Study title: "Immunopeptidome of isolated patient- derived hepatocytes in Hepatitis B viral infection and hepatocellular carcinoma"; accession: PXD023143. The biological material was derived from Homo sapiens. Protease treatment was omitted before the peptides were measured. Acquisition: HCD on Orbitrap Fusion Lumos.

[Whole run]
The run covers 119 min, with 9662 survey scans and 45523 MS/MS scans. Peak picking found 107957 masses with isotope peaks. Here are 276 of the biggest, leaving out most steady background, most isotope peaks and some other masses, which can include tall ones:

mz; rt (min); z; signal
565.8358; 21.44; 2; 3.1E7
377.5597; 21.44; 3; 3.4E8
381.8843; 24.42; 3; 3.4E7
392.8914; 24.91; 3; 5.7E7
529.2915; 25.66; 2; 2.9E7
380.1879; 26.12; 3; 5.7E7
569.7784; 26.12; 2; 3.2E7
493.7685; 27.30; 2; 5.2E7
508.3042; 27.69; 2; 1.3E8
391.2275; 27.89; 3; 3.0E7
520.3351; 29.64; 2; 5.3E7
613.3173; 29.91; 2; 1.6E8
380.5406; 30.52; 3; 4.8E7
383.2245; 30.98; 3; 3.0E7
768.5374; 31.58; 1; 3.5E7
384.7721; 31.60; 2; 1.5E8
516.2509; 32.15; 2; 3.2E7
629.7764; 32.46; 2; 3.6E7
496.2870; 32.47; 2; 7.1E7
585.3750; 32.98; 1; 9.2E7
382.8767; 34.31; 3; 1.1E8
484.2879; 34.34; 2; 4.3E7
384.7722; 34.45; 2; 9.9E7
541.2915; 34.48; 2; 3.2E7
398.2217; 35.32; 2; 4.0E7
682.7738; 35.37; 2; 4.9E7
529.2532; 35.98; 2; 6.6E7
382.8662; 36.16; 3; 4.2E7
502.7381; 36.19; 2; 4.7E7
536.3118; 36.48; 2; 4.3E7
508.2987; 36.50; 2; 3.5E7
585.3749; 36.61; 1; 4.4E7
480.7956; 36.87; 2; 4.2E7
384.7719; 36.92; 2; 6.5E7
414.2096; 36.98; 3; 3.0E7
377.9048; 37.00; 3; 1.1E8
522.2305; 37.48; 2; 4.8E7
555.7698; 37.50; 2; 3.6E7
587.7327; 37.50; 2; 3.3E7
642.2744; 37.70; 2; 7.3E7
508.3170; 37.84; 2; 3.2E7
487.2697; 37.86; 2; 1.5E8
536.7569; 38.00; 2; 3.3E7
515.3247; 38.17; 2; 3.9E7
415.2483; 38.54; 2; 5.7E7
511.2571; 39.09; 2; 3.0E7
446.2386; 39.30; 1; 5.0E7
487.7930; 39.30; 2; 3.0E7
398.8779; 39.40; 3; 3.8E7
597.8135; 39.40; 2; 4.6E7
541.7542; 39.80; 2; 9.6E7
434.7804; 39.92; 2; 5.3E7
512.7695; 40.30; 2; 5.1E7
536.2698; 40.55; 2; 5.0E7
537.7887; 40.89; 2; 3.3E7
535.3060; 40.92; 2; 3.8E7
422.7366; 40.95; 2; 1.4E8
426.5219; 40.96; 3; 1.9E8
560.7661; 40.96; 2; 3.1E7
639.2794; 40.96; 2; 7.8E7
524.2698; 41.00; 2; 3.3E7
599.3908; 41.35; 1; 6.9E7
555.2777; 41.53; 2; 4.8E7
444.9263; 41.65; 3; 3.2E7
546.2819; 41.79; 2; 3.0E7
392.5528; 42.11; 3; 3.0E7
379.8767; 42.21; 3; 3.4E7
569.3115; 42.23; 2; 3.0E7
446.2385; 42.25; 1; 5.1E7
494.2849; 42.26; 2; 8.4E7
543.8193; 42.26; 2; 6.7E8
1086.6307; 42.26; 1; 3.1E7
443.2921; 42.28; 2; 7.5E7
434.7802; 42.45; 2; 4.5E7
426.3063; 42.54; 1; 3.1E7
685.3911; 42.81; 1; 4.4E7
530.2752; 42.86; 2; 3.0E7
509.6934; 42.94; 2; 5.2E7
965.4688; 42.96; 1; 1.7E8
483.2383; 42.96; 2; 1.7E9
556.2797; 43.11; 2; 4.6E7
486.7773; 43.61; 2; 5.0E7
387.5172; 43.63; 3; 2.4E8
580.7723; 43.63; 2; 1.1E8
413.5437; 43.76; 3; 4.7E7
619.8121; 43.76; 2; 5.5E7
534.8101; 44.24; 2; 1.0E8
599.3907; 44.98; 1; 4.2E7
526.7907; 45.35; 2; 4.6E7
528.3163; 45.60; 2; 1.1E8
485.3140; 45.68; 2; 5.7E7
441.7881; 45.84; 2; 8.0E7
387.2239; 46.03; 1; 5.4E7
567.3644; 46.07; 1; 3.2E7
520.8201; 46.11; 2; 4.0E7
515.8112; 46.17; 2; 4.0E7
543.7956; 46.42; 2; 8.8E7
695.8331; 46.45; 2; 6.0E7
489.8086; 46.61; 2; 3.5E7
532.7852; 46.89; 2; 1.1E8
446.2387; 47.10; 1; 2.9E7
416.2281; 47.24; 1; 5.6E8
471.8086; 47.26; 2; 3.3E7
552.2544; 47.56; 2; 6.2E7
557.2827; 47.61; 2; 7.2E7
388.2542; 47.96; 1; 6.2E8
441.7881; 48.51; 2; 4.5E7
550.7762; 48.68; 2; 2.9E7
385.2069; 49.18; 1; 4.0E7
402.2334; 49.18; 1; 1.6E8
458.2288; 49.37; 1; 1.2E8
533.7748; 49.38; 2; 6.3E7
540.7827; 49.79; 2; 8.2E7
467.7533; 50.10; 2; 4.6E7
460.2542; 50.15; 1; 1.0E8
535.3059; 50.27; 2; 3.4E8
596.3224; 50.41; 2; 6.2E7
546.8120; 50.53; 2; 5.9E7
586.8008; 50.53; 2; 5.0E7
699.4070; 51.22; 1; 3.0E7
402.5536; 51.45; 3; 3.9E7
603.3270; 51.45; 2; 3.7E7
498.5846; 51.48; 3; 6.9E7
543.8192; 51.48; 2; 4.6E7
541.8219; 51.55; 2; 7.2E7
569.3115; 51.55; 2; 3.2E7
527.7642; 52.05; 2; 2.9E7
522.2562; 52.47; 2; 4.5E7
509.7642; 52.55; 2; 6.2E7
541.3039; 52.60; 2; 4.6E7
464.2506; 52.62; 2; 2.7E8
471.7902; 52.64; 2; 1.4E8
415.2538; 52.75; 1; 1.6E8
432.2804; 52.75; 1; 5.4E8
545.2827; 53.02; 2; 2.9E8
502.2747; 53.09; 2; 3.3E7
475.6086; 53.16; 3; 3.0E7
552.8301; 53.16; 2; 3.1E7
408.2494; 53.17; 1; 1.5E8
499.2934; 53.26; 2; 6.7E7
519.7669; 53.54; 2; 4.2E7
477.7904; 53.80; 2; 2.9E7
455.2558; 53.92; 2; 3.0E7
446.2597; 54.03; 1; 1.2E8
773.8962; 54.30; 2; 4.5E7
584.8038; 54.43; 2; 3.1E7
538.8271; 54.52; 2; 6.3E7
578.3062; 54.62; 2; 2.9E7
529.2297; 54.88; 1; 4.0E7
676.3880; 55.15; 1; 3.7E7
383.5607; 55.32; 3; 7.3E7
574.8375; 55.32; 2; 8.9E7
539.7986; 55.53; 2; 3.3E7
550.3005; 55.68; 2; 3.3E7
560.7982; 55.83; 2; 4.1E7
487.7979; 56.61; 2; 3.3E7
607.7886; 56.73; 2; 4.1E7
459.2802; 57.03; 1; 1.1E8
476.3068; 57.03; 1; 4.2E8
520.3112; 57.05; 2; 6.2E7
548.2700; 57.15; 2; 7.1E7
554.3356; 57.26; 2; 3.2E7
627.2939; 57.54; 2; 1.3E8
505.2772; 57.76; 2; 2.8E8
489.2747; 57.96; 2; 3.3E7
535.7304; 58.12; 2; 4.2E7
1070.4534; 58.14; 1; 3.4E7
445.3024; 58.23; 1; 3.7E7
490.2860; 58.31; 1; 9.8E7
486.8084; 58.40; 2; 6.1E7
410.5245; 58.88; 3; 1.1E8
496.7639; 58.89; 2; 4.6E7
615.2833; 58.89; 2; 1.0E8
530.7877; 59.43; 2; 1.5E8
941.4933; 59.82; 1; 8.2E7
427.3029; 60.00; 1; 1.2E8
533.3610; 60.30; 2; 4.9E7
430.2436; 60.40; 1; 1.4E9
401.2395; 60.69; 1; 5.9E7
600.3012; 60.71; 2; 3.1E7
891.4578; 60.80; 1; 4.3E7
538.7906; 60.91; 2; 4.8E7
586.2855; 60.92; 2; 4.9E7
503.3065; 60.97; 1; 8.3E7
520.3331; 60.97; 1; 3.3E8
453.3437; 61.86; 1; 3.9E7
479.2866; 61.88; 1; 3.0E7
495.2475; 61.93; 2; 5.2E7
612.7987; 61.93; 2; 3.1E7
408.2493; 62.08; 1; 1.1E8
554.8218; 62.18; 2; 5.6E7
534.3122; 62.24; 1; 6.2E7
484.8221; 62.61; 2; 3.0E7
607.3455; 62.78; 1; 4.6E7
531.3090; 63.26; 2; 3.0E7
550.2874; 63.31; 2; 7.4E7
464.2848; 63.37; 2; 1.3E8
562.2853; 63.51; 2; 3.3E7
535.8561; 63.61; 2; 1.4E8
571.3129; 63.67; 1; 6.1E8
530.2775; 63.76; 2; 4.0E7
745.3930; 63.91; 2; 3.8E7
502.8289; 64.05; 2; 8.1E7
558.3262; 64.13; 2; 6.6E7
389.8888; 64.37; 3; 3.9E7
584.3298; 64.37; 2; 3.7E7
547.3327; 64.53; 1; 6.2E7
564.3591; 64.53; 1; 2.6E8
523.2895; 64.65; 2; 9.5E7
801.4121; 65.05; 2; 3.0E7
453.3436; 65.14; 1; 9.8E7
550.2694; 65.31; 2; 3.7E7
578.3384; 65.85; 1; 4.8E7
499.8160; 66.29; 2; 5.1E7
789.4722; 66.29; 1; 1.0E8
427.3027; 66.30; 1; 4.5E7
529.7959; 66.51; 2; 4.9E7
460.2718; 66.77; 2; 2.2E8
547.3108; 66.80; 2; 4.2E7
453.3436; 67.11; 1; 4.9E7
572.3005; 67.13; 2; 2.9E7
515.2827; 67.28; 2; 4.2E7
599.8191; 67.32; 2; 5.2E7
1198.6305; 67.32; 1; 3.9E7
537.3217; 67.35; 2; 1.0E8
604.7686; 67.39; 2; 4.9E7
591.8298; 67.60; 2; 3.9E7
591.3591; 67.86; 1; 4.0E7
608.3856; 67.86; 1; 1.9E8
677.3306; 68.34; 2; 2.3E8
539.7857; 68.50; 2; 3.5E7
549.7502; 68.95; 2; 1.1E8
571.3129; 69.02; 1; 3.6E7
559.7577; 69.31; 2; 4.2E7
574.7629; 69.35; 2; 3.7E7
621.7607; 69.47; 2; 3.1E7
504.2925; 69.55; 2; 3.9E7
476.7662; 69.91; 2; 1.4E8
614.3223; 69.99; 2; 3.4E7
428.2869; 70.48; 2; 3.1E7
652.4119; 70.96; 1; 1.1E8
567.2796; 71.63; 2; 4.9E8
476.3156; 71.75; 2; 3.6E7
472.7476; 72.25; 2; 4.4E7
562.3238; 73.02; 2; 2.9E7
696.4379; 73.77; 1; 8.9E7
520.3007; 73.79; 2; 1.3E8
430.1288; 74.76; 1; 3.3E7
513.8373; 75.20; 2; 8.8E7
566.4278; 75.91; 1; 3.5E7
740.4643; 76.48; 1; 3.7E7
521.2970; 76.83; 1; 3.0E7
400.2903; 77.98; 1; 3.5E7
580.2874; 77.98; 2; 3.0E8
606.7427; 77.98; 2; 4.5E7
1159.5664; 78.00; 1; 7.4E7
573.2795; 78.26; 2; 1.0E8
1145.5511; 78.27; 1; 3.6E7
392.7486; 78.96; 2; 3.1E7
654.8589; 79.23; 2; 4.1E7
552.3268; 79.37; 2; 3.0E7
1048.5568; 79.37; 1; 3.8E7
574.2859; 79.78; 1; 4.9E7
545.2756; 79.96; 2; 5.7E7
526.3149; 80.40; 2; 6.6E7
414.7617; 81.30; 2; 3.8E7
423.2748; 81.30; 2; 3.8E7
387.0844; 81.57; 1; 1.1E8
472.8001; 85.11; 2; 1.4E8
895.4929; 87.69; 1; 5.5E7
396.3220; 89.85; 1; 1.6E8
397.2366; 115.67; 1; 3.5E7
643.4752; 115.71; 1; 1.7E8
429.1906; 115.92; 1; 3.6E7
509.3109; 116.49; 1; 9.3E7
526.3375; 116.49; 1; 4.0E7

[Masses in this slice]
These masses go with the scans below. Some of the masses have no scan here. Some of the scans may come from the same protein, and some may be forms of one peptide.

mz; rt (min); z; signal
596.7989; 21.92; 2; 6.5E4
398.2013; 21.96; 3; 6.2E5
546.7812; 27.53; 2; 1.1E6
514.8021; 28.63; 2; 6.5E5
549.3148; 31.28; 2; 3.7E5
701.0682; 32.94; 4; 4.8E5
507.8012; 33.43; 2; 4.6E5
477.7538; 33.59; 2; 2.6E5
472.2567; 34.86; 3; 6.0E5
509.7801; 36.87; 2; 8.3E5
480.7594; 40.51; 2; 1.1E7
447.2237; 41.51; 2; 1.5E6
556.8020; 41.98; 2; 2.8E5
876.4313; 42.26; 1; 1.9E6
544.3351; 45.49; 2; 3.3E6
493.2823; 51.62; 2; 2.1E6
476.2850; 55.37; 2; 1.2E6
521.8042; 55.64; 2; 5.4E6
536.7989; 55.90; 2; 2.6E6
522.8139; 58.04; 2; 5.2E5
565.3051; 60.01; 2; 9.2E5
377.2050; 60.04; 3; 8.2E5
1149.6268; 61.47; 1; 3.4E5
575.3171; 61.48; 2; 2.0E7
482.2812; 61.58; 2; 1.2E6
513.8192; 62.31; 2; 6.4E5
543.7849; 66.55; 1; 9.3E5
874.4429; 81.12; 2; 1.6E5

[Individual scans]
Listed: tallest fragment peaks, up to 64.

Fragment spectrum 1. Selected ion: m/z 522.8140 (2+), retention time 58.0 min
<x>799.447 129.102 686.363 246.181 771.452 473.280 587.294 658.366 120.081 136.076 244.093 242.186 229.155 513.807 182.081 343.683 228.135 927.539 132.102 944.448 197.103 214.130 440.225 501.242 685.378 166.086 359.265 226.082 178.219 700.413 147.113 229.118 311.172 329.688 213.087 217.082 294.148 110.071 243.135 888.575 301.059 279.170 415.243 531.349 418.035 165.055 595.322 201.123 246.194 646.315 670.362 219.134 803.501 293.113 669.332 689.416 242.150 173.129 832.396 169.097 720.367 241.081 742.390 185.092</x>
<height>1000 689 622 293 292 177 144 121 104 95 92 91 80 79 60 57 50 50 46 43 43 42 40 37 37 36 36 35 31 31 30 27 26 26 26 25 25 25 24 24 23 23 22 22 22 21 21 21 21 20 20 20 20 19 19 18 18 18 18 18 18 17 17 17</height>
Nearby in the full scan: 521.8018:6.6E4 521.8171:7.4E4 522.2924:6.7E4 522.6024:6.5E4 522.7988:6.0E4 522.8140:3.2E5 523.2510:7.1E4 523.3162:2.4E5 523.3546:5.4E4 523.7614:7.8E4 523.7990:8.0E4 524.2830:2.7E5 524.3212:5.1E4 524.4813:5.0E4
Proposed peptide: GRPEFVIKV
ID confidence: 99%
From: Histone-lysine N-methyltransferase 2D (KMT2D, O14686)
Peaks accounted for:
120.081	imm F
197.103	b2-NH3
214.130	b2
229.155	y2-NH3
242.186	IK internal
246.181	y2
294.148	b5^2+
343.683	b6^2+
359.265	y3
440.225	b4
513.807	p-H2O^2+
587.294	b5
658.366	a6
669.332	b6-NH3
686.363	b6
771.452	a7
799.447	b7
927.539	b8

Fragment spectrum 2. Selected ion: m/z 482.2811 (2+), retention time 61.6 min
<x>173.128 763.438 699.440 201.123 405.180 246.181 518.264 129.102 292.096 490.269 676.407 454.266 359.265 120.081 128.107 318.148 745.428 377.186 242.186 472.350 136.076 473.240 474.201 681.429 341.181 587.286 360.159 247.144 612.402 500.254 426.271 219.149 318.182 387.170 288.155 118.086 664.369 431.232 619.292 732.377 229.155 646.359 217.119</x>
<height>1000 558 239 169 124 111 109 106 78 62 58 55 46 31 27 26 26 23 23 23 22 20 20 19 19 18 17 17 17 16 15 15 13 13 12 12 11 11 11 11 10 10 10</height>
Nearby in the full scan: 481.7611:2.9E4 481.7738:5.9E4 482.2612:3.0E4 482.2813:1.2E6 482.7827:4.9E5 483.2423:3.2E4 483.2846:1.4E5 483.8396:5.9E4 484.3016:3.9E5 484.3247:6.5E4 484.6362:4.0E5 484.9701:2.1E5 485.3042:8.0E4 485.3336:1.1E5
Proposed peptide: SISGM(ox)LLKV
ID confidence: 99%
From: Antigen peptide transporter 1 (TAP1, Q03518)
Peaks accounted for:
118.086	y1
173.128	a2
201.123	b2
229.155	y2-NH3
242.186	LK internal
246.181	y2
288.155	b3
292.096	SGM(ox) internal
318.148	GM(ox)L internal
359.265	y3
405.180	ISGM(ox) internal
431.232	GM(ox)LL internal
472.350	y4
474.201	b5-H2O
587.286	b6-H2O
676.407	y6
699.440	y7-CH4SO
745.428	y7-H2O
763.438	y7

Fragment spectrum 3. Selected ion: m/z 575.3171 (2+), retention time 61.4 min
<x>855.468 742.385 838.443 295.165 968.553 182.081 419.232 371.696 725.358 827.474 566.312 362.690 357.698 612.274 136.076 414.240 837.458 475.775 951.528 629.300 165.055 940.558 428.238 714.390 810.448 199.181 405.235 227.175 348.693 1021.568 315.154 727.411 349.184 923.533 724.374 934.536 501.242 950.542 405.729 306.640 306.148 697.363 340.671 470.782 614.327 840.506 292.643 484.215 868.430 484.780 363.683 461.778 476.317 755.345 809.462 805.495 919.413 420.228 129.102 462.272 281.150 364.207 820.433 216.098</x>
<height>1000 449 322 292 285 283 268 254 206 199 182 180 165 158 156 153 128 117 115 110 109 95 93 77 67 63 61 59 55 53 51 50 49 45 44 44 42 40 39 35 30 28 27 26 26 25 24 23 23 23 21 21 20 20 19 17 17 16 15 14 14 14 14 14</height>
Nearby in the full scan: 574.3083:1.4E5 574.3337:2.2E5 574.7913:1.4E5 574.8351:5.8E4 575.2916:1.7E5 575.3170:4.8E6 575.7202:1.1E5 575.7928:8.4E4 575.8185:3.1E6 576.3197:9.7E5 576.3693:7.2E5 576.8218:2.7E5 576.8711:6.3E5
Proposed peptide: QSERQLLLY
ID confidence: 99%
From: Coronin-7 (CORO7, P57737)
Peaks accounted for:
136.076	imm Y
182.081	y1
199.181	LL-CO internal
216.098	b2
227.175	LL internal
295.165	y2
306.148	b5-H2O^2+
306.640	b5-NH3^2+
315.154	b5^2+
362.690	b6-H2O^2+
371.696	b6^2+
419.232	b7-H2O^2+
428.238	b7^2+
475.775	b8-H2O^2+
484.215	b4-NH3
484.780	b8^2+
501.242	b4
566.312	p-H2O^2+
612.274	b5-NH3
629.300	b5
714.390	a6
724.374	b6-H2O
725.358	b6-NH3
742.385	b6
805.495	y6
827.474	a7
837.458	b7-H2O
838.443	b7-NH3
855.468	b7
934.536	y7
940.558	a8
950.542	b8-H2O
951.528	b8-NH3
968.553	b8
1021.568	y8

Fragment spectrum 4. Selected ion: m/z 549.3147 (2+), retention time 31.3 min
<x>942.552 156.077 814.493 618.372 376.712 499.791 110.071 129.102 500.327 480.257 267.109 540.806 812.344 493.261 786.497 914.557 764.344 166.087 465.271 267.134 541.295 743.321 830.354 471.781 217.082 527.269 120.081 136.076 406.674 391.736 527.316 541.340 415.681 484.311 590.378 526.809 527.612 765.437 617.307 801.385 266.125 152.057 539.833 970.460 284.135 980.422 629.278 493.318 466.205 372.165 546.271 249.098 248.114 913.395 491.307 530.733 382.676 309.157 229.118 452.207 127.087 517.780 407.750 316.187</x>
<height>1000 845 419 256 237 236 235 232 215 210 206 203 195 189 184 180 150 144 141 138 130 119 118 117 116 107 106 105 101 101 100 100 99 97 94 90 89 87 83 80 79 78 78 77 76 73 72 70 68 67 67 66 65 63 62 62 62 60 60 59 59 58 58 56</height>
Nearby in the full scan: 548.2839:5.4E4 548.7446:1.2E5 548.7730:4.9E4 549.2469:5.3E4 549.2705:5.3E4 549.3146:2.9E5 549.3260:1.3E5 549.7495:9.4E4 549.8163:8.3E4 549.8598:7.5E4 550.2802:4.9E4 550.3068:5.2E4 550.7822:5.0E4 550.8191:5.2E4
Proposed peptide: KRFSVPVQH
ID confidence: 90%
From: Copine-1 (CPNE1, Q99829)
Peaks accounted for:
110.071	imm H
120.081	imm F
156.077	y1
266.125	y2-H2O
267.109	y2-NH3
284.135	y2
407.750	b7^2+
471.781	b8^2+
480.257	y4
540.806	p-NH3^2+
590.378	a5
618.372	b5
786.497	a7
814.493	b7
914.557	a8
942.552	b8

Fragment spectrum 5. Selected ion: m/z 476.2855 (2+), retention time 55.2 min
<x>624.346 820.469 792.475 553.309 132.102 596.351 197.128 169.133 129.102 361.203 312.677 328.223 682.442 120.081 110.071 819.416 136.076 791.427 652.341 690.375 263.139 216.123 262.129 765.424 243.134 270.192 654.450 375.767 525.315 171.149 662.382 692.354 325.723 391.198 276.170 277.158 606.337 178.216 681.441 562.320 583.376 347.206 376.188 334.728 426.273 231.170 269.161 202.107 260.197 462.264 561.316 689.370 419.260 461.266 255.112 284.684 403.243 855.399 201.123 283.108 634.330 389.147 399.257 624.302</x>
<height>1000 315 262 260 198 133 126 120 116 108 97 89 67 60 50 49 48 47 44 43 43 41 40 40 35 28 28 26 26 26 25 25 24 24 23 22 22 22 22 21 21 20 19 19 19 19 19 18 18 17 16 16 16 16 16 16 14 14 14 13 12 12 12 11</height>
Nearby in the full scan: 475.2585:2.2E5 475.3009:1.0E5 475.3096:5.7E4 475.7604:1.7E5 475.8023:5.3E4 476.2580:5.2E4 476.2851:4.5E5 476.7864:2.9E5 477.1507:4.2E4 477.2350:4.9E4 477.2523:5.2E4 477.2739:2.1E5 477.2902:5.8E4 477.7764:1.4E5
Proposed peptide: RLPGEAPVI
ID confidence: 99%
From: Golgi-specific brefeldin A-resistance guanine nucleotide exchange factor 1 (GBF1, Q92538)
Peaks accounted for:
132.102	y1
169.133	PV-CO internal
197.128	PV internal
231.170	y2
270.192	b2
277.158	b5^2+
312.677	b6^2+
328.223	y3
361.203	b7^2+
399.257	y4
525.315	a5
553.309	b5
596.351	a6
606.337	b6-H2O
624.346	b6
792.475	a8
820.469	b8

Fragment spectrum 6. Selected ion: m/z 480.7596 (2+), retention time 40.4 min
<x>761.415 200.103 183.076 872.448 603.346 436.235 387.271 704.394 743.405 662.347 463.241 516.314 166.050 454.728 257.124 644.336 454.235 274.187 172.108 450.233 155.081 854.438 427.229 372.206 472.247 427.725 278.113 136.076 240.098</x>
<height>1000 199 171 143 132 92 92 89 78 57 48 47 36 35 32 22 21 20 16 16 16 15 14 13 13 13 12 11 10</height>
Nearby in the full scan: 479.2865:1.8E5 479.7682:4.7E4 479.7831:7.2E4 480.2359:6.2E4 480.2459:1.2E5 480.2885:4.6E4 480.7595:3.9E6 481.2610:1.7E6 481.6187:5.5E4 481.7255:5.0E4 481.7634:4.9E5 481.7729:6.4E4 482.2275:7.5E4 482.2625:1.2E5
Proposed peptide: AQGTSELRV
ID confidence: 99%
From: Ficolin-2 (FCN2, Q15485)
Peaks accounted for:
172.108	a2
183.076	b2-NH3
200.103	b2
240.098	b3-NH3
257.124	b3
274.187	y2
372.206	y7-H2O^2+
387.271	y3
436.235	y8-H2O^2+
472.247	p-NH3^2+
516.314	y4
603.346	y5
704.394	y6
743.405	y7-H2O
761.415	y7
872.448	y8-NH3

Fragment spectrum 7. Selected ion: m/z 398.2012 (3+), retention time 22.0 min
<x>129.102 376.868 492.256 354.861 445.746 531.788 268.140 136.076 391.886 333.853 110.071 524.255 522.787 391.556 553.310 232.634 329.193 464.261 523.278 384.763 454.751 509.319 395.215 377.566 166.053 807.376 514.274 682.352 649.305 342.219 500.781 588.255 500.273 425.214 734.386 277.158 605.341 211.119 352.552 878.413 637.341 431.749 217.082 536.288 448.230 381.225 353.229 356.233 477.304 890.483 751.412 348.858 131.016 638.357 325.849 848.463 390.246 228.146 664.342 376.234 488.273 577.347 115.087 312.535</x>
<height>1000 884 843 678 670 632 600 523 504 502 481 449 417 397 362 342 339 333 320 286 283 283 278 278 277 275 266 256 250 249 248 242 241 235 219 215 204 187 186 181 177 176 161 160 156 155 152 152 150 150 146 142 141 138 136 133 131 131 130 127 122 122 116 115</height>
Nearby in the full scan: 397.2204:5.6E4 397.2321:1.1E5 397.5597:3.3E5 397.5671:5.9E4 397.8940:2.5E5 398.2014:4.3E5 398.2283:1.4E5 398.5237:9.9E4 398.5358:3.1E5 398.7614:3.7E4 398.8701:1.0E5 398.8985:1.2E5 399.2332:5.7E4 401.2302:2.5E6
Proposed peptide: ARTYLERHM(ox)
ID confidence: 99%
From: Proteasome subunit alpha type-1 (PSMA1, P25786)
Peaks accounted for:
110.071	imm H
136.076	imm Y
166.053	y1
211.119	b2-NH3
228.146	b2
329.193	b3
376.868	p-CH4SO^3+
395.215	y3-CH4SO
445.746	b7^2+
464.261	a4
492.256	b4
514.274	b8^2+
524.255	y4-CH4SO
577.347	a5
588.255	y4
605.341	b5
637.341	y5-CH4SO
734.386	b6
890.483	b7

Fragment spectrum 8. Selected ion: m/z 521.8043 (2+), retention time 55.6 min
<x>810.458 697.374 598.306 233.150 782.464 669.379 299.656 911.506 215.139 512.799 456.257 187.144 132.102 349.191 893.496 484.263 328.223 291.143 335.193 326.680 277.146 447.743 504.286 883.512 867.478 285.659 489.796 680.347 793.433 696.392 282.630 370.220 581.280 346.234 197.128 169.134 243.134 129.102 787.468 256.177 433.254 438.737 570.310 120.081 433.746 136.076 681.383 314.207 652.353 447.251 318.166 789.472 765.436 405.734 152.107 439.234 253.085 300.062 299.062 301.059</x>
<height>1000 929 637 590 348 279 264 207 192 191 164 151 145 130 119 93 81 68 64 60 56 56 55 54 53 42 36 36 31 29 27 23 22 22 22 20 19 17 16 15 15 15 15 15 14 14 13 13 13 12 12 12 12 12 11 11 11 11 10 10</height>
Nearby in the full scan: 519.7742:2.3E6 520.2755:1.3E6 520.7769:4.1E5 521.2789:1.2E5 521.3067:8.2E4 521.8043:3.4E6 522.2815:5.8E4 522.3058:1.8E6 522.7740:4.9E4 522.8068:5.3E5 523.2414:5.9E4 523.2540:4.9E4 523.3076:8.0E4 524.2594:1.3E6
Proposed peptide: RVNNNVLTI
ID confidence: 99%
From: TATA-binding protein-associated factor 172 (BTAF1, O14981)
Peaks accounted for:
132.102	y1
215.139	y2-H2O
233.150	y2
256.177	b2
291.143	b5-NH3^2+
299.656	b5^2+
314.207	VLT internal
328.223	y3-H2O
346.234	y3
349.191	b6^2+
370.220	b3
405.734	b7^2+
447.251	b8-H2O^2+
447.743	b8-NH3^2+
456.257	b8^2+
484.263	b4
512.799	p-H2O^2+
570.310	a5
581.280	b5-NH3
598.306	b5
669.379	a6
680.347	b6-NH3
697.374	b6
782.464	a7
793.433	b7-NH3
810.458	b7
883.512	a8
893.496	b8-H2O
911.506	b8

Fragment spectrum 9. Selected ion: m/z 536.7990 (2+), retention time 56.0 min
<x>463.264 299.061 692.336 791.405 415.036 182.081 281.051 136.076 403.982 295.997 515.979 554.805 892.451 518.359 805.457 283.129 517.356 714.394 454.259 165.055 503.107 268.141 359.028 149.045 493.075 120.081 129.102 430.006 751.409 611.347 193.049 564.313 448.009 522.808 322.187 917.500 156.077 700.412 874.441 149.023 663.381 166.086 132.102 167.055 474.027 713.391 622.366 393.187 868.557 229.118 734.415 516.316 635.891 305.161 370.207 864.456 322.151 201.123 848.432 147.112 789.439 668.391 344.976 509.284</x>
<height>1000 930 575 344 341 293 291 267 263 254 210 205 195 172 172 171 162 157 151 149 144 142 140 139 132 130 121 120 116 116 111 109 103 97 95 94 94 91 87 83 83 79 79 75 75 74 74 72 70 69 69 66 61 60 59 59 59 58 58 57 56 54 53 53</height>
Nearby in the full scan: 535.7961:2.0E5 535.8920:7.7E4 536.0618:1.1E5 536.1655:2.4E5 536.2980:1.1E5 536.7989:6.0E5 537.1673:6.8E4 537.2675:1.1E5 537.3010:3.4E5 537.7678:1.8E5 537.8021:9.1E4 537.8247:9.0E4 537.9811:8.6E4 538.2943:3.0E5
Proposed peptide: (pyro)-QRAAVIERF
ID confidence: 90%
From: ATP-dependent RNA helicase DDX19A (DDX19A, Q9NUU7) (or a close relative)
Peaks accounted for:
120.081	imm F
166.086	y1
268.141	b2
305.161	y2-NH3
322.151	b3-NH3
322.187	y2
393.187	b4-NH3
454.259	b8^2+
509.284	b5
564.313	y4
622.366	b6
663.381	y5
734.415	y6
751.409	b7
805.457	y7

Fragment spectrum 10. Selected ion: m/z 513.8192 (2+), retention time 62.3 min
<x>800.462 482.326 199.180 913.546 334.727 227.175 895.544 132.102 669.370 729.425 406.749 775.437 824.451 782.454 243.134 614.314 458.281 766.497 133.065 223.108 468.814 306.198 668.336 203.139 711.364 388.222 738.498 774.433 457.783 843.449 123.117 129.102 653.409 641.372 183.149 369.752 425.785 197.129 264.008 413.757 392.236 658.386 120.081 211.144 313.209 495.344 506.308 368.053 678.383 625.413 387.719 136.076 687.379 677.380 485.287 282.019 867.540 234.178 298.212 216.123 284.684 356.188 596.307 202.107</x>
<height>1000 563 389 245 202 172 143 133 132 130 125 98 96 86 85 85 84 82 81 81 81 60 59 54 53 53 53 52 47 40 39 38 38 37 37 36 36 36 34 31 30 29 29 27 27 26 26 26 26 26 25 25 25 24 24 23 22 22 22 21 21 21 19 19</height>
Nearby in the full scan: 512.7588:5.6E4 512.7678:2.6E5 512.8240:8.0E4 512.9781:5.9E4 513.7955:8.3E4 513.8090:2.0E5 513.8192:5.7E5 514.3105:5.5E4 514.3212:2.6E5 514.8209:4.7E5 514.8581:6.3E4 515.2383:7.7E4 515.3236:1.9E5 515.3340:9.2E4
Proposed peptide: ILAARQLEI
ID confidence: 99%
From: Deubiquitinase OTUD6B (OTUD6B, Q8N6M0)
Peaks accounted for:
132.102	y1
199.180	a2
227.175	b2
243.134	y2-H2O
298.212	b3
625.413	a6
653.409	b6
658.386	y5
729.425	y6
738.498	a7
766.497	b7
782.454	y7-H2O
800.462	y7
867.540	a8
895.544	b8
913.546	y8

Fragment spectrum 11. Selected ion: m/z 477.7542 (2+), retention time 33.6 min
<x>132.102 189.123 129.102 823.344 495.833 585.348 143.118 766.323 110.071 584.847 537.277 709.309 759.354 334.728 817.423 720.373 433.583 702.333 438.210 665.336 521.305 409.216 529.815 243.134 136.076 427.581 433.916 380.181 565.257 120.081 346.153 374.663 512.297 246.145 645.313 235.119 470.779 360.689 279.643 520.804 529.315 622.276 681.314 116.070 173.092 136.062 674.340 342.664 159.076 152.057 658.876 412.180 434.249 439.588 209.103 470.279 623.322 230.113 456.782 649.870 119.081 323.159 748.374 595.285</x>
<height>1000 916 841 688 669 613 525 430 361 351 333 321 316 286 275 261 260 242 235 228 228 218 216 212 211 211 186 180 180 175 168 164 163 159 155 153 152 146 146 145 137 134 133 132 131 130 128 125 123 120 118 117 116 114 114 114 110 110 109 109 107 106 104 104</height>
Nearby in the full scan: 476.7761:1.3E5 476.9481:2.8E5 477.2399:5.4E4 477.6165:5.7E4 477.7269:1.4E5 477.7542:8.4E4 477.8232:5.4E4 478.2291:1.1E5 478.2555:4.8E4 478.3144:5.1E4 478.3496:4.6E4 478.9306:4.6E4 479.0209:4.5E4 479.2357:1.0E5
Proposed peptide: TQAHVQTGI
ID confidence: 99%
From: Ataxin-2-like protein (ATXN2L, Q8WWM7)
Peaks accounted for:
110.071	imm H
132.102	y1
189.123	y2
230.113	b2
438.210	b4
537.277	b5
665.336	b6
748.374	b7-H2O

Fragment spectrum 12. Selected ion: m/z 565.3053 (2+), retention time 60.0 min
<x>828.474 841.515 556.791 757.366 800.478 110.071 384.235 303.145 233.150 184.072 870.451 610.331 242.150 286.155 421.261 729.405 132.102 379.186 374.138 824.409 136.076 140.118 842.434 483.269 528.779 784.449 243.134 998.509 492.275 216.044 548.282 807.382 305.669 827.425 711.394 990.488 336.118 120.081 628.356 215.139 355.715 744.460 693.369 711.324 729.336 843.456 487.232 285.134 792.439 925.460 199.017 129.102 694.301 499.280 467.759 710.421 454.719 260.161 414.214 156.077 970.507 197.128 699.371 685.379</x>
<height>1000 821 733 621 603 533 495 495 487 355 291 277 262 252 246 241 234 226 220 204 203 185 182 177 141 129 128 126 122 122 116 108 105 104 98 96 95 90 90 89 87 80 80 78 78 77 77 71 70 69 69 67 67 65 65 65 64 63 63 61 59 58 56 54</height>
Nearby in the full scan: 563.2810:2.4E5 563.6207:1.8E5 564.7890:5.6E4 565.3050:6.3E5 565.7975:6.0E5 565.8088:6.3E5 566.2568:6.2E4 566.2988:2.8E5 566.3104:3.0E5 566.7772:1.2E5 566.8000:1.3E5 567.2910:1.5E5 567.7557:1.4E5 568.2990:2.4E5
Proposed peptide: RLNPEM(ox)LQI
ID confidence: 99%
From: Transformation/transcription domain-associated protein (TRRAP, Q9Y4A5)
Peaks accounted for:
132.102	y1
242.150	y2-H2O
243.134	y2-NH3
260.161	y2
305.669	b5^2+
374.138	PEM(ox) internal
379.186	b6^2+
384.235	b3
556.791	p-NH3^2+
610.331	b5
693.369	b6-CH4SO
757.366	b6
870.451	b7
998.509	b8

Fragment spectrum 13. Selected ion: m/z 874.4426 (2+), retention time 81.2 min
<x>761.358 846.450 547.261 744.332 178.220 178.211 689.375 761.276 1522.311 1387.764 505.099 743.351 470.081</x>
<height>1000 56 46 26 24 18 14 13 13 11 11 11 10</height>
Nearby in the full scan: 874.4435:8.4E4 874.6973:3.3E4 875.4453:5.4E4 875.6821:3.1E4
Proposed peptide: ATTRVCELLKYQGEH
ID confidence: 55%
Other contenders: another sequence or form (45%)
From: CCA tRNA nucleotidyltransferase 1, mitochondrial (TRNT1, Q96Q11), if the peptide is right
Peaks accounted for:
743.351	b7-H2O
744.332	b7-NH3
761.358	b7

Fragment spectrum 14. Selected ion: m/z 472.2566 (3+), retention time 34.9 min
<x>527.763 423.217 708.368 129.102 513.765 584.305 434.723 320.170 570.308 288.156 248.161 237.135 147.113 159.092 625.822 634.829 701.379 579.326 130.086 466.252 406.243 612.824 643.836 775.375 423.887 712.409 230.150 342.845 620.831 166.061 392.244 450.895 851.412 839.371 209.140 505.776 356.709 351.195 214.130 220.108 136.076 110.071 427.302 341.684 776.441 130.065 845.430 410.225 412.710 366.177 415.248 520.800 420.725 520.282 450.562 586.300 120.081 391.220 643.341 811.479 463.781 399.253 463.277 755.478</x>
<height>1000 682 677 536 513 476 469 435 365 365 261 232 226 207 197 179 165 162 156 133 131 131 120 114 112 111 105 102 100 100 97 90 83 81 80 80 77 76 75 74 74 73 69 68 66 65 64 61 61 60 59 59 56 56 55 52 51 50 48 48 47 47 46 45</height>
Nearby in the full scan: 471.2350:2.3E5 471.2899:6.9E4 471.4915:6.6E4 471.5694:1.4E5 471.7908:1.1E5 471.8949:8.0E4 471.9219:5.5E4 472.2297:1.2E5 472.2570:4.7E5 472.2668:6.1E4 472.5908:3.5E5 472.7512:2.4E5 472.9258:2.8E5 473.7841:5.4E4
Proposed peptide: RRNPDTQWITK
ID confidence: 99%
From: Large ribosomal subunit protein eL15 (RPL15, P61313)
Peaks accounted for:
129.102	y1-H2O
130.086	y1-NH3
147.113	y1
159.092	imm W
214.130	b3^2+
230.150	y2-H2O
248.161	y2
320.170	b5^2+
410.225	b3-NH3
434.723	b7^2+
466.252	p-H2O^3+
527.763	b8^2+
584.305	b9^2+
620.831	y10-H2O^2+
625.822	b10-H2O^2+
634.829	b10^2+
851.412	b7-NH3

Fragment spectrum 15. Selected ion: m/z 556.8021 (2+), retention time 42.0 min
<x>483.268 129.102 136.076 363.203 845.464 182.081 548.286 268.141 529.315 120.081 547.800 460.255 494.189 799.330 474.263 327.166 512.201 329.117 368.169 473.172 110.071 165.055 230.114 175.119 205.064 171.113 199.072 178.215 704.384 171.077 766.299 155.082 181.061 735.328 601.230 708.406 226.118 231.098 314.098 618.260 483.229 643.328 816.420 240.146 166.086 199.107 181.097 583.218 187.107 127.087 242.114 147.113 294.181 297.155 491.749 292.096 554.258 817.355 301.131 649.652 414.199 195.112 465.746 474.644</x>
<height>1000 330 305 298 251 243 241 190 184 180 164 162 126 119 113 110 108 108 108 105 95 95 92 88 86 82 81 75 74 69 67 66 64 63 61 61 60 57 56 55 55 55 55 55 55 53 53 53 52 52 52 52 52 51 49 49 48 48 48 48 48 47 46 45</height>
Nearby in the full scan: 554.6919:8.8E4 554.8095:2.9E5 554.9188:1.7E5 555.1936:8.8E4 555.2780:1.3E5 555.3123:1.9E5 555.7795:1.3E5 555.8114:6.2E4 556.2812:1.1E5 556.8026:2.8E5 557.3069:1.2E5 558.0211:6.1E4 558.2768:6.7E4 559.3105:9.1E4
Proposed peptide: (pyro)-QRHSIVSRF
ID confidence: 98%
From: TATA-binding protein-associated factor 172 (BTAF1, O14981)
Peaks accounted for:
110.071	imm H
120.081	imm F
166.086	y1
240.146	a2
268.141	b2
465.746	b8-NH3^2+
474.263	b8^2+
547.800	p-H2O^2+
548.286	p-NH3^2+
704.384	b6
708.406	y6
845.464	y7

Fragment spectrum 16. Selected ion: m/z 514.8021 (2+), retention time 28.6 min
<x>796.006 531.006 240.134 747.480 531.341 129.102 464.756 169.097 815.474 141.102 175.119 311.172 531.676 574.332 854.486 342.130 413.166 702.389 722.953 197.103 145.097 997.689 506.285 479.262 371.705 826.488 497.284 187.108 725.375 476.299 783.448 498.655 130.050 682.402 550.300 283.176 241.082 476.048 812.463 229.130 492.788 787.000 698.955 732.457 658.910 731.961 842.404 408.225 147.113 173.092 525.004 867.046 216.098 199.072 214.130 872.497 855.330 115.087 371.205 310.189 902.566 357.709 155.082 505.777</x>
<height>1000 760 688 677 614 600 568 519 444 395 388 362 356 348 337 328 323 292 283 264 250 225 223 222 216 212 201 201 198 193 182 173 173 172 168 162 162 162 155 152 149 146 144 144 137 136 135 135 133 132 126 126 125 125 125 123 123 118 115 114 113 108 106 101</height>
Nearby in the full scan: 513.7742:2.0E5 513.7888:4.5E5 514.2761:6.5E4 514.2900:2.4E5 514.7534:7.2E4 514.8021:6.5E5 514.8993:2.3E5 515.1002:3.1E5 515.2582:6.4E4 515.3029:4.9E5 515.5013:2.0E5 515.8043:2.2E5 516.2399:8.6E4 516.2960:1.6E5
Proposed peptide: GRLQGGLTAR
ID confidence: 99%
From: Galectin-4 (LGALS4, P56470)
Peaks accounted for:
175.119	y1
197.103	b2-NH3
214.130	b2
229.130	y2-NH3
310.189	b3-NH3
506.285	p-NH3^2+
574.332	y6
682.402	b7
702.389	y7
783.448	b8
815.474	y8
826.488	a9
854.486	b9

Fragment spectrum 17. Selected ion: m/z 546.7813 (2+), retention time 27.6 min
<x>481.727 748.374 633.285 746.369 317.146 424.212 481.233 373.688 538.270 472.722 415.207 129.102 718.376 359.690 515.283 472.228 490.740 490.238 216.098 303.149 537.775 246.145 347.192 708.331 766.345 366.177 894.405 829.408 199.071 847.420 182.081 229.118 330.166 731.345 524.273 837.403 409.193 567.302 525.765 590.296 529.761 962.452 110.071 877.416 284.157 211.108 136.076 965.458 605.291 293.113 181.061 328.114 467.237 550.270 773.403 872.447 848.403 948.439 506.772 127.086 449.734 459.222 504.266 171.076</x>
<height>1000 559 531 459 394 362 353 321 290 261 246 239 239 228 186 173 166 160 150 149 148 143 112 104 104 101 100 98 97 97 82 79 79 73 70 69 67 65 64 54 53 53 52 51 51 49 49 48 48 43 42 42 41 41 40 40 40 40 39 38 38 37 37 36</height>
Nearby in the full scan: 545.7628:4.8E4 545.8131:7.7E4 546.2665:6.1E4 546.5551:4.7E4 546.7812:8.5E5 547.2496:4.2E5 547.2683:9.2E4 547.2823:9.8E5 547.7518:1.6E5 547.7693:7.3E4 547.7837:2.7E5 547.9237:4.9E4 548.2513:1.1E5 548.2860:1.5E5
Proposed peptide: HRDSHITNL
ID confidence: 99%
From: Coronin-7 (CORO7, P57737)
Peaks accounted for:
110.071	imm H
216.098	TN internal
229.118	y2-NH3
246.145	y2
317.146	b5^2+
330.166	y3-NH3
347.192	y3
373.688	b6^2+
409.193	b3
415.207	b7-H2O^2+
424.212	b7^2+
472.228	b8-H2O^2+
472.722	b8-NH3^2+
481.233	b8^2+
537.775	p-H2O^2+
538.270	p-NH3^2+
605.291	a5
633.285	b5
718.376	a6
746.369	b6
829.408	b7-H2O
847.420	b7
Probably co-isolated: KQM(ox)SVKEDL [z=2] - y4 504.266, b5 590.296, y7 837.403, y8 965.458

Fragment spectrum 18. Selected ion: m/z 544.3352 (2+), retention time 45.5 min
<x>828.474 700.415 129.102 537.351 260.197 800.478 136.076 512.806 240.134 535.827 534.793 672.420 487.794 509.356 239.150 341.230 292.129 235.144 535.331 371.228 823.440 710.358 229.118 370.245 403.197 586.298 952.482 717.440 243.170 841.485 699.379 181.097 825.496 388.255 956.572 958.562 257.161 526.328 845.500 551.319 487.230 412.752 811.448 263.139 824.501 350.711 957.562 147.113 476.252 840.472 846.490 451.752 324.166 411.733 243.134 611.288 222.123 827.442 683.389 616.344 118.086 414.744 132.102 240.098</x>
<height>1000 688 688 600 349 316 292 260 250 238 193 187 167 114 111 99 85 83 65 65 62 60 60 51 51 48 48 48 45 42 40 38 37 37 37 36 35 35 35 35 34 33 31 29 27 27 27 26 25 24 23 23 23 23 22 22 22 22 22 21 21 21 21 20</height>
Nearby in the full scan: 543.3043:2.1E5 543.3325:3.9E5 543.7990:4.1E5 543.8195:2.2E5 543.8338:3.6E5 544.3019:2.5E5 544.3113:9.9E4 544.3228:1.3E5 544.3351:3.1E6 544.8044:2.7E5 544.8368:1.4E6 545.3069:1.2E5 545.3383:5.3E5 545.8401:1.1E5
Proposed peptide: RLAPVYQKL
ID confidence: 99%
From: Transforming growth factor-beta-induced protein ig-h3 (TGFBI, Q15582)
Peaks accounted for:
132.102	y1
136.076	imm Y
243.170	y2-NH3
257.161	QK internal
260.197	y2
292.129	YQ internal
341.230	b3
350.711	b6^2+
370.245	y3-H2O
371.228	y3-NH3
388.255	y3
414.744	b7^2+
509.356	a5
535.331	p-H2O^2+
535.827	p-NH3^2+
537.351	b5
551.319	y4
616.344	PVYQK internal
672.420	a6
683.389	b6-NH3
700.415	b6
800.478	a7
811.448	b7-NH3
828.474	b7
956.572	b8
Probably co-isolated: VYSHVIQKL [z=2] - b2 263.139, b4 487.230, b5 586.298, b6 699.379, y7 824.501, b7 827.442

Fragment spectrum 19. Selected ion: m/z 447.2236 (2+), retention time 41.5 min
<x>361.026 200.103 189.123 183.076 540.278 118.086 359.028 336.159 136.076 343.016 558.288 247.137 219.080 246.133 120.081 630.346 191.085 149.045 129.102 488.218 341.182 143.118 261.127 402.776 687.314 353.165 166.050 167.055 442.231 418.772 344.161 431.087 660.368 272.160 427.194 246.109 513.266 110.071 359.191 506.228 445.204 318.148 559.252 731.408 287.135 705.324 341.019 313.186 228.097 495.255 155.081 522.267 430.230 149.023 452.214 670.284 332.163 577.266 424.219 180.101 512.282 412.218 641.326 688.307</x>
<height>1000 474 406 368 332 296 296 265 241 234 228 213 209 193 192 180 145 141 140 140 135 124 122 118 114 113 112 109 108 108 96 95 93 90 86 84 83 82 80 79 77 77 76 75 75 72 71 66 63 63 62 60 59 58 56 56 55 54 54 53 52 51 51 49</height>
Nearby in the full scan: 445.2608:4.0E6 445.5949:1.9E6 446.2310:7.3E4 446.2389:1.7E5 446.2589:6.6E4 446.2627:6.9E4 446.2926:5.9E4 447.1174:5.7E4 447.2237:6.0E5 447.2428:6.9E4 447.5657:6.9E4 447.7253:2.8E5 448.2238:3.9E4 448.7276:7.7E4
Proposed peptide: AQSGTIM(ox)AV
ID confidence: 99%
From: Dual specificity mitogen-activated protein kinase kinase 3 (MAP2K3, P46734)
Peaks accounted for:
118.086	y1
183.076	b2-NH3
189.123	y2
200.103	b2
228.097	SGT-H2O internal
246.109	SGT internal
272.160	y3-CH4SO
287.135	b3
318.148	y3-H2O
332.163	IM(ox)A internal
336.159	y3
359.191	SGTI internal
427.194	b5-H2O
445.204	b5
540.278	b6-H2O
558.288	b6
630.346	y7-CH4SO
641.326	b7-CH4SO
687.314	b7-H2O
705.324	b7

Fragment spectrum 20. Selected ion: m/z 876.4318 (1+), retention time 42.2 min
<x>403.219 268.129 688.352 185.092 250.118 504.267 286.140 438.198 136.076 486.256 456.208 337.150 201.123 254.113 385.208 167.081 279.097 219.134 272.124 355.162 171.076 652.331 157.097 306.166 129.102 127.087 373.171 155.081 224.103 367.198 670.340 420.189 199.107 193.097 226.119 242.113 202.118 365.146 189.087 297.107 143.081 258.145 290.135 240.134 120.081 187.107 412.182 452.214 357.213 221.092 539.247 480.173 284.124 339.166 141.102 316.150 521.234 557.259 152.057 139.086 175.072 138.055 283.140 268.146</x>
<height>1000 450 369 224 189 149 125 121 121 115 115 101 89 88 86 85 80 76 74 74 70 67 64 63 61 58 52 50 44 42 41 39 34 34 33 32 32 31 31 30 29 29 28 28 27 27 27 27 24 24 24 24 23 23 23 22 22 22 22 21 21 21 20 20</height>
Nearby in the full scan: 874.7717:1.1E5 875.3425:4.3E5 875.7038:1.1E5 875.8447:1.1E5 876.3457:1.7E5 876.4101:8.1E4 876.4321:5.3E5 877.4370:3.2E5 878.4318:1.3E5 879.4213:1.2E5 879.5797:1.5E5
Proposed peptide: TSPSTPSSL
ID confidence: 99%
From: Coronin-7 (CORO7, P57737)
Peaks accounted for:
157.097	SP-CO internal
167.081	SP-H2O internal
175.072	SS internal
185.092	SP internal
189.087	b2
199.107	TP internal
201.123	y2-H2O
219.134	y2
254.113	SPS-H2O internal
258.145	a3
272.124	SPS internal
286.140	b3
306.166	y3
355.162	b4-H2O
373.171	b4
385.208	y4-H2O
403.219	y4
456.208	b5-H2O
486.256	y5-H2O
504.267	y5
557.259	PSTPSS internal
670.340	y7-H2O
688.352	y7

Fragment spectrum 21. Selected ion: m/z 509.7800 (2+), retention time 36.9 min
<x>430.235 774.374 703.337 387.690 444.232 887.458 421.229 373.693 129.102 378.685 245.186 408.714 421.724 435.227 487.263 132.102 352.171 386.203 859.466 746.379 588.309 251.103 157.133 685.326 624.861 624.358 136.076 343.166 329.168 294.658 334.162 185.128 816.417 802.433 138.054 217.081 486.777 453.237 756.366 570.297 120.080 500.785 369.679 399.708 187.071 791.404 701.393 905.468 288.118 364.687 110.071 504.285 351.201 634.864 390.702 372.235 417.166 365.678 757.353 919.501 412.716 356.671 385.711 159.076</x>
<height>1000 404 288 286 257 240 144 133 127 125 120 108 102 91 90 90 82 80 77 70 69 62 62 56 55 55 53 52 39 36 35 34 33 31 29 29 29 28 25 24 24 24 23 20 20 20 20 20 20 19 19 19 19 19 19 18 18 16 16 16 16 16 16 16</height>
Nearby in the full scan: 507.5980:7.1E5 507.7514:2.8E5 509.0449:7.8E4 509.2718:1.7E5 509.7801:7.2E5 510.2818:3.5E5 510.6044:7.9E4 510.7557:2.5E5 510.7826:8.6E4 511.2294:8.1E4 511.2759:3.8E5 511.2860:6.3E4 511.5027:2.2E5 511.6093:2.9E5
Proposed peptide: RSKDTDALI
ID confidence: 99%
From: E3 ubiquitin-protein ligase HECTD1 (HECTD1, Q9ULT8)
Peaks accounted for:
132.102	y1
157.133	AL-CO internal
159.076	DA-CO internal
185.128	AL internal
187.071	DA internal
217.081	DT internal
245.186	y2
288.118	TDA internal
294.658	b5^2+
343.166	b6-H2O^2+
352.171	b6^2+
372.235	b3
378.685	b7-H2O^2+
387.690	b7^2+
435.227	b8-H2O^2+
444.232	b8^2+
487.263	b4
570.297	b5-H2O
588.309	b5
685.326	b6-H2O
703.337	b6
746.379	a7
756.366	b7-H2O
757.353	b7-NH3
774.374	b7
859.466	a8
887.458	b8

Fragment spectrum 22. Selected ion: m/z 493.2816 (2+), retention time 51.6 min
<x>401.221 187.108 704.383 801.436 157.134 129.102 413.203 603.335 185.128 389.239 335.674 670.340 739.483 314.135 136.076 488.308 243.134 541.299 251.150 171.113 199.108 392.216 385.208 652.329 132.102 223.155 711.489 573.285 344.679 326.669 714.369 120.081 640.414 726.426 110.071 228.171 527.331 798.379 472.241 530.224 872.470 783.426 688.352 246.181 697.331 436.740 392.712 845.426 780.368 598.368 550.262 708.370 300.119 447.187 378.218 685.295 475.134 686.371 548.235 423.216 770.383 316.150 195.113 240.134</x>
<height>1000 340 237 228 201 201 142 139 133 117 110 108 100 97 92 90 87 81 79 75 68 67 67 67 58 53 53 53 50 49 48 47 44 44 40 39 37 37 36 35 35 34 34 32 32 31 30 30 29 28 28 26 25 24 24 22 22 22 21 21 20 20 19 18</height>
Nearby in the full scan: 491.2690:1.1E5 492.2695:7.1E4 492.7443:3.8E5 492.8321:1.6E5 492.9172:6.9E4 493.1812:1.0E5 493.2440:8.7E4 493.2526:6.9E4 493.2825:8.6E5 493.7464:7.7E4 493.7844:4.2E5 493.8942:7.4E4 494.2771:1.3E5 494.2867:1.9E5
Proposed peptide: LAPTDVKEL
ID confidence: 99%
From: Ataxin-2-like protein (ATXN2L, Q8WWM7)
Peaks accounted for:
132.102	y1
157.134	a2
171.113	PT-CO internal
185.128	b2
199.108	PT internal
228.171	VK internal
243.134	y2-H2O
314.135	PTD internal
316.150	TDV internal
389.239	y3
392.216	y7-H2O^2+
392.712	y7-NH3^2+
401.221	y7^2+
413.203	PTDV internal
436.740	y8^2+
472.241	DVKE internal
488.308	y4
541.299	PTDVK internal
603.335	y5
670.340	PTDVKE internal
686.371	y6-H2O
704.383	y6
783.426	y7-H2O
801.436	y7
872.470	y8

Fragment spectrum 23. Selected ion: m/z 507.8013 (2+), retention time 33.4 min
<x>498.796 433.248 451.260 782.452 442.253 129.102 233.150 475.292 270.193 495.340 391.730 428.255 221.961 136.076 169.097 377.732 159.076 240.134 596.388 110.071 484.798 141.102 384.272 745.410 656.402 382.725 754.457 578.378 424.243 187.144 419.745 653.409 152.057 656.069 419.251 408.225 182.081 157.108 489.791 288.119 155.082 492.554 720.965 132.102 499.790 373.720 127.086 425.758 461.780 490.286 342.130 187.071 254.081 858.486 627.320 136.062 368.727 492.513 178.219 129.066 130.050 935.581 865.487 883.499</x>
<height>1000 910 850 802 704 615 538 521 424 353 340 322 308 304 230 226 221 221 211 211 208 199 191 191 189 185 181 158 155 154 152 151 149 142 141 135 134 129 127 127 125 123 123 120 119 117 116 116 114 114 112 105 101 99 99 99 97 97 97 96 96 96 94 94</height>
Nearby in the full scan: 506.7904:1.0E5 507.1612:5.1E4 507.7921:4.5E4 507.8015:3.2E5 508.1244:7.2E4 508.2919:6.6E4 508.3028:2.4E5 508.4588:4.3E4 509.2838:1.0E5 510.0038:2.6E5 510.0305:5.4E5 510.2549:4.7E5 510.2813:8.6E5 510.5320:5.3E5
Proposed peptide: RLPKTGETI
ID confidence: 99%
From: Ribokinase (RBKS, Q9H477)
Peaks accounted for:
132.102	y1
159.076	TG internal
187.071	GE internal
233.150	y2
270.193	b2
288.119	TGE internal
382.725	b7-H2O^2+
391.730	b7^2+
433.248	b8-H2O^2+
442.253	b8^2+
495.340	b4
498.796	p-H2O^2+
578.378	b5-H2O
596.388	b5
653.409	b6
745.410	y7
754.457	a7
782.452	b7
858.486	y8
865.487	b8-H2O
883.499	b8

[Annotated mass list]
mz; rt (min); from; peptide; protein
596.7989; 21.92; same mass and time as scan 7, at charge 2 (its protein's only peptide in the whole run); ARTYLERHM(ox); PSMA1 (rests on one peptide)
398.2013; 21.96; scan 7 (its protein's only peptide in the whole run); ARTYLERHM(ox); PSMA1 (rests on one peptide)
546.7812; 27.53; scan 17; HRDSHITNL; CORO7
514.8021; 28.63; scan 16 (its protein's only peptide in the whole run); GRLQGGLTAR; LGALS4 (rests on one peptide)
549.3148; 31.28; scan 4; KRFSVPVQH; CPNE1
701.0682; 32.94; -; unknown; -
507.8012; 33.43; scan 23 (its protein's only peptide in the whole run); RLPKTGETI; RBKS (rests on one peptide)
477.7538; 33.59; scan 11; TQAHVQTGI; ATXN2L
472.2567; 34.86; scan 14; RRNPDTQWITK; RPL15
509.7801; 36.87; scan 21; RSKDTDALI; HECTD1
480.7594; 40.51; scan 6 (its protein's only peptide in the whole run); AQGTSELRV; FCN2 (rests on one peptide)
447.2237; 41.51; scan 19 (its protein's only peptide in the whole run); AQSGTIM(ox)AV; MAP2K3 (rests on one peptide)
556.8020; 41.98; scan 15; (pyro)-QRHSIVSRF; BTAF1
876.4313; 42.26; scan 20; TSPSTPSSL; CORO7
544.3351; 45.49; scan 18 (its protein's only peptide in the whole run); RLAPVYQKL; TGFBI (rests on one peptide)
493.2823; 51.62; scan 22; LAPTDVKEL; ATXN2L
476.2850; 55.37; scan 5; RLPGEAPVI; GBF1
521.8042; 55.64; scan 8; RVNNNVLTI; BTAF1
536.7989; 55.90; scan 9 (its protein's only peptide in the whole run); (pyro)-QRAAVIERF; DDX19A (or a close relative) (rests on one peptide)
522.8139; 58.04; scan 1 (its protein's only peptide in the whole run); GRPEFVIKV; KMT2D (rests on one peptide)
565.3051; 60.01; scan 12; RLNPEM(ox)LQI; TRRAP
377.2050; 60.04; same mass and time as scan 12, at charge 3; RLNPEM(ox)LQI; TRRAP
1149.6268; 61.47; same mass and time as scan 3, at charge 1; QSERQLLLY; CORO7
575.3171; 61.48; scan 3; QSERQLLLY; CORO7
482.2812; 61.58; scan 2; SISGM(ox)LLKV; TAP1
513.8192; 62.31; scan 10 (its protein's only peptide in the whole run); ILAARQLEI; OTUD6B (rests on one peptide)
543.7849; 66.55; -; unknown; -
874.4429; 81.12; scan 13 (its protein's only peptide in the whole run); ATTRVCELLKYQGEH (uncertain); TRNT1, if the peptide is right (rests on one peptide)

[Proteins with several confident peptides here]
- Scans 3, 17 and 20: 3 peptides of Coronin-7 (CORO7, P57737). These scans cover residues 436-444, 482-490 and 704-712 of its 925 residues.
- Scans 8 and 15: 2 peptides of TATA-binding protein-associated factor 172 (BTAF1, O14981). These scans cover residues 795-803 and 1685-1693 of its 1849 residues.
- Scans 11 and 22: 2 peptides of Ataxin-2-like protein (ATXN2L, Q8WWM7). These scans cover residues 501-509 and 964-972 of its 1075 residues.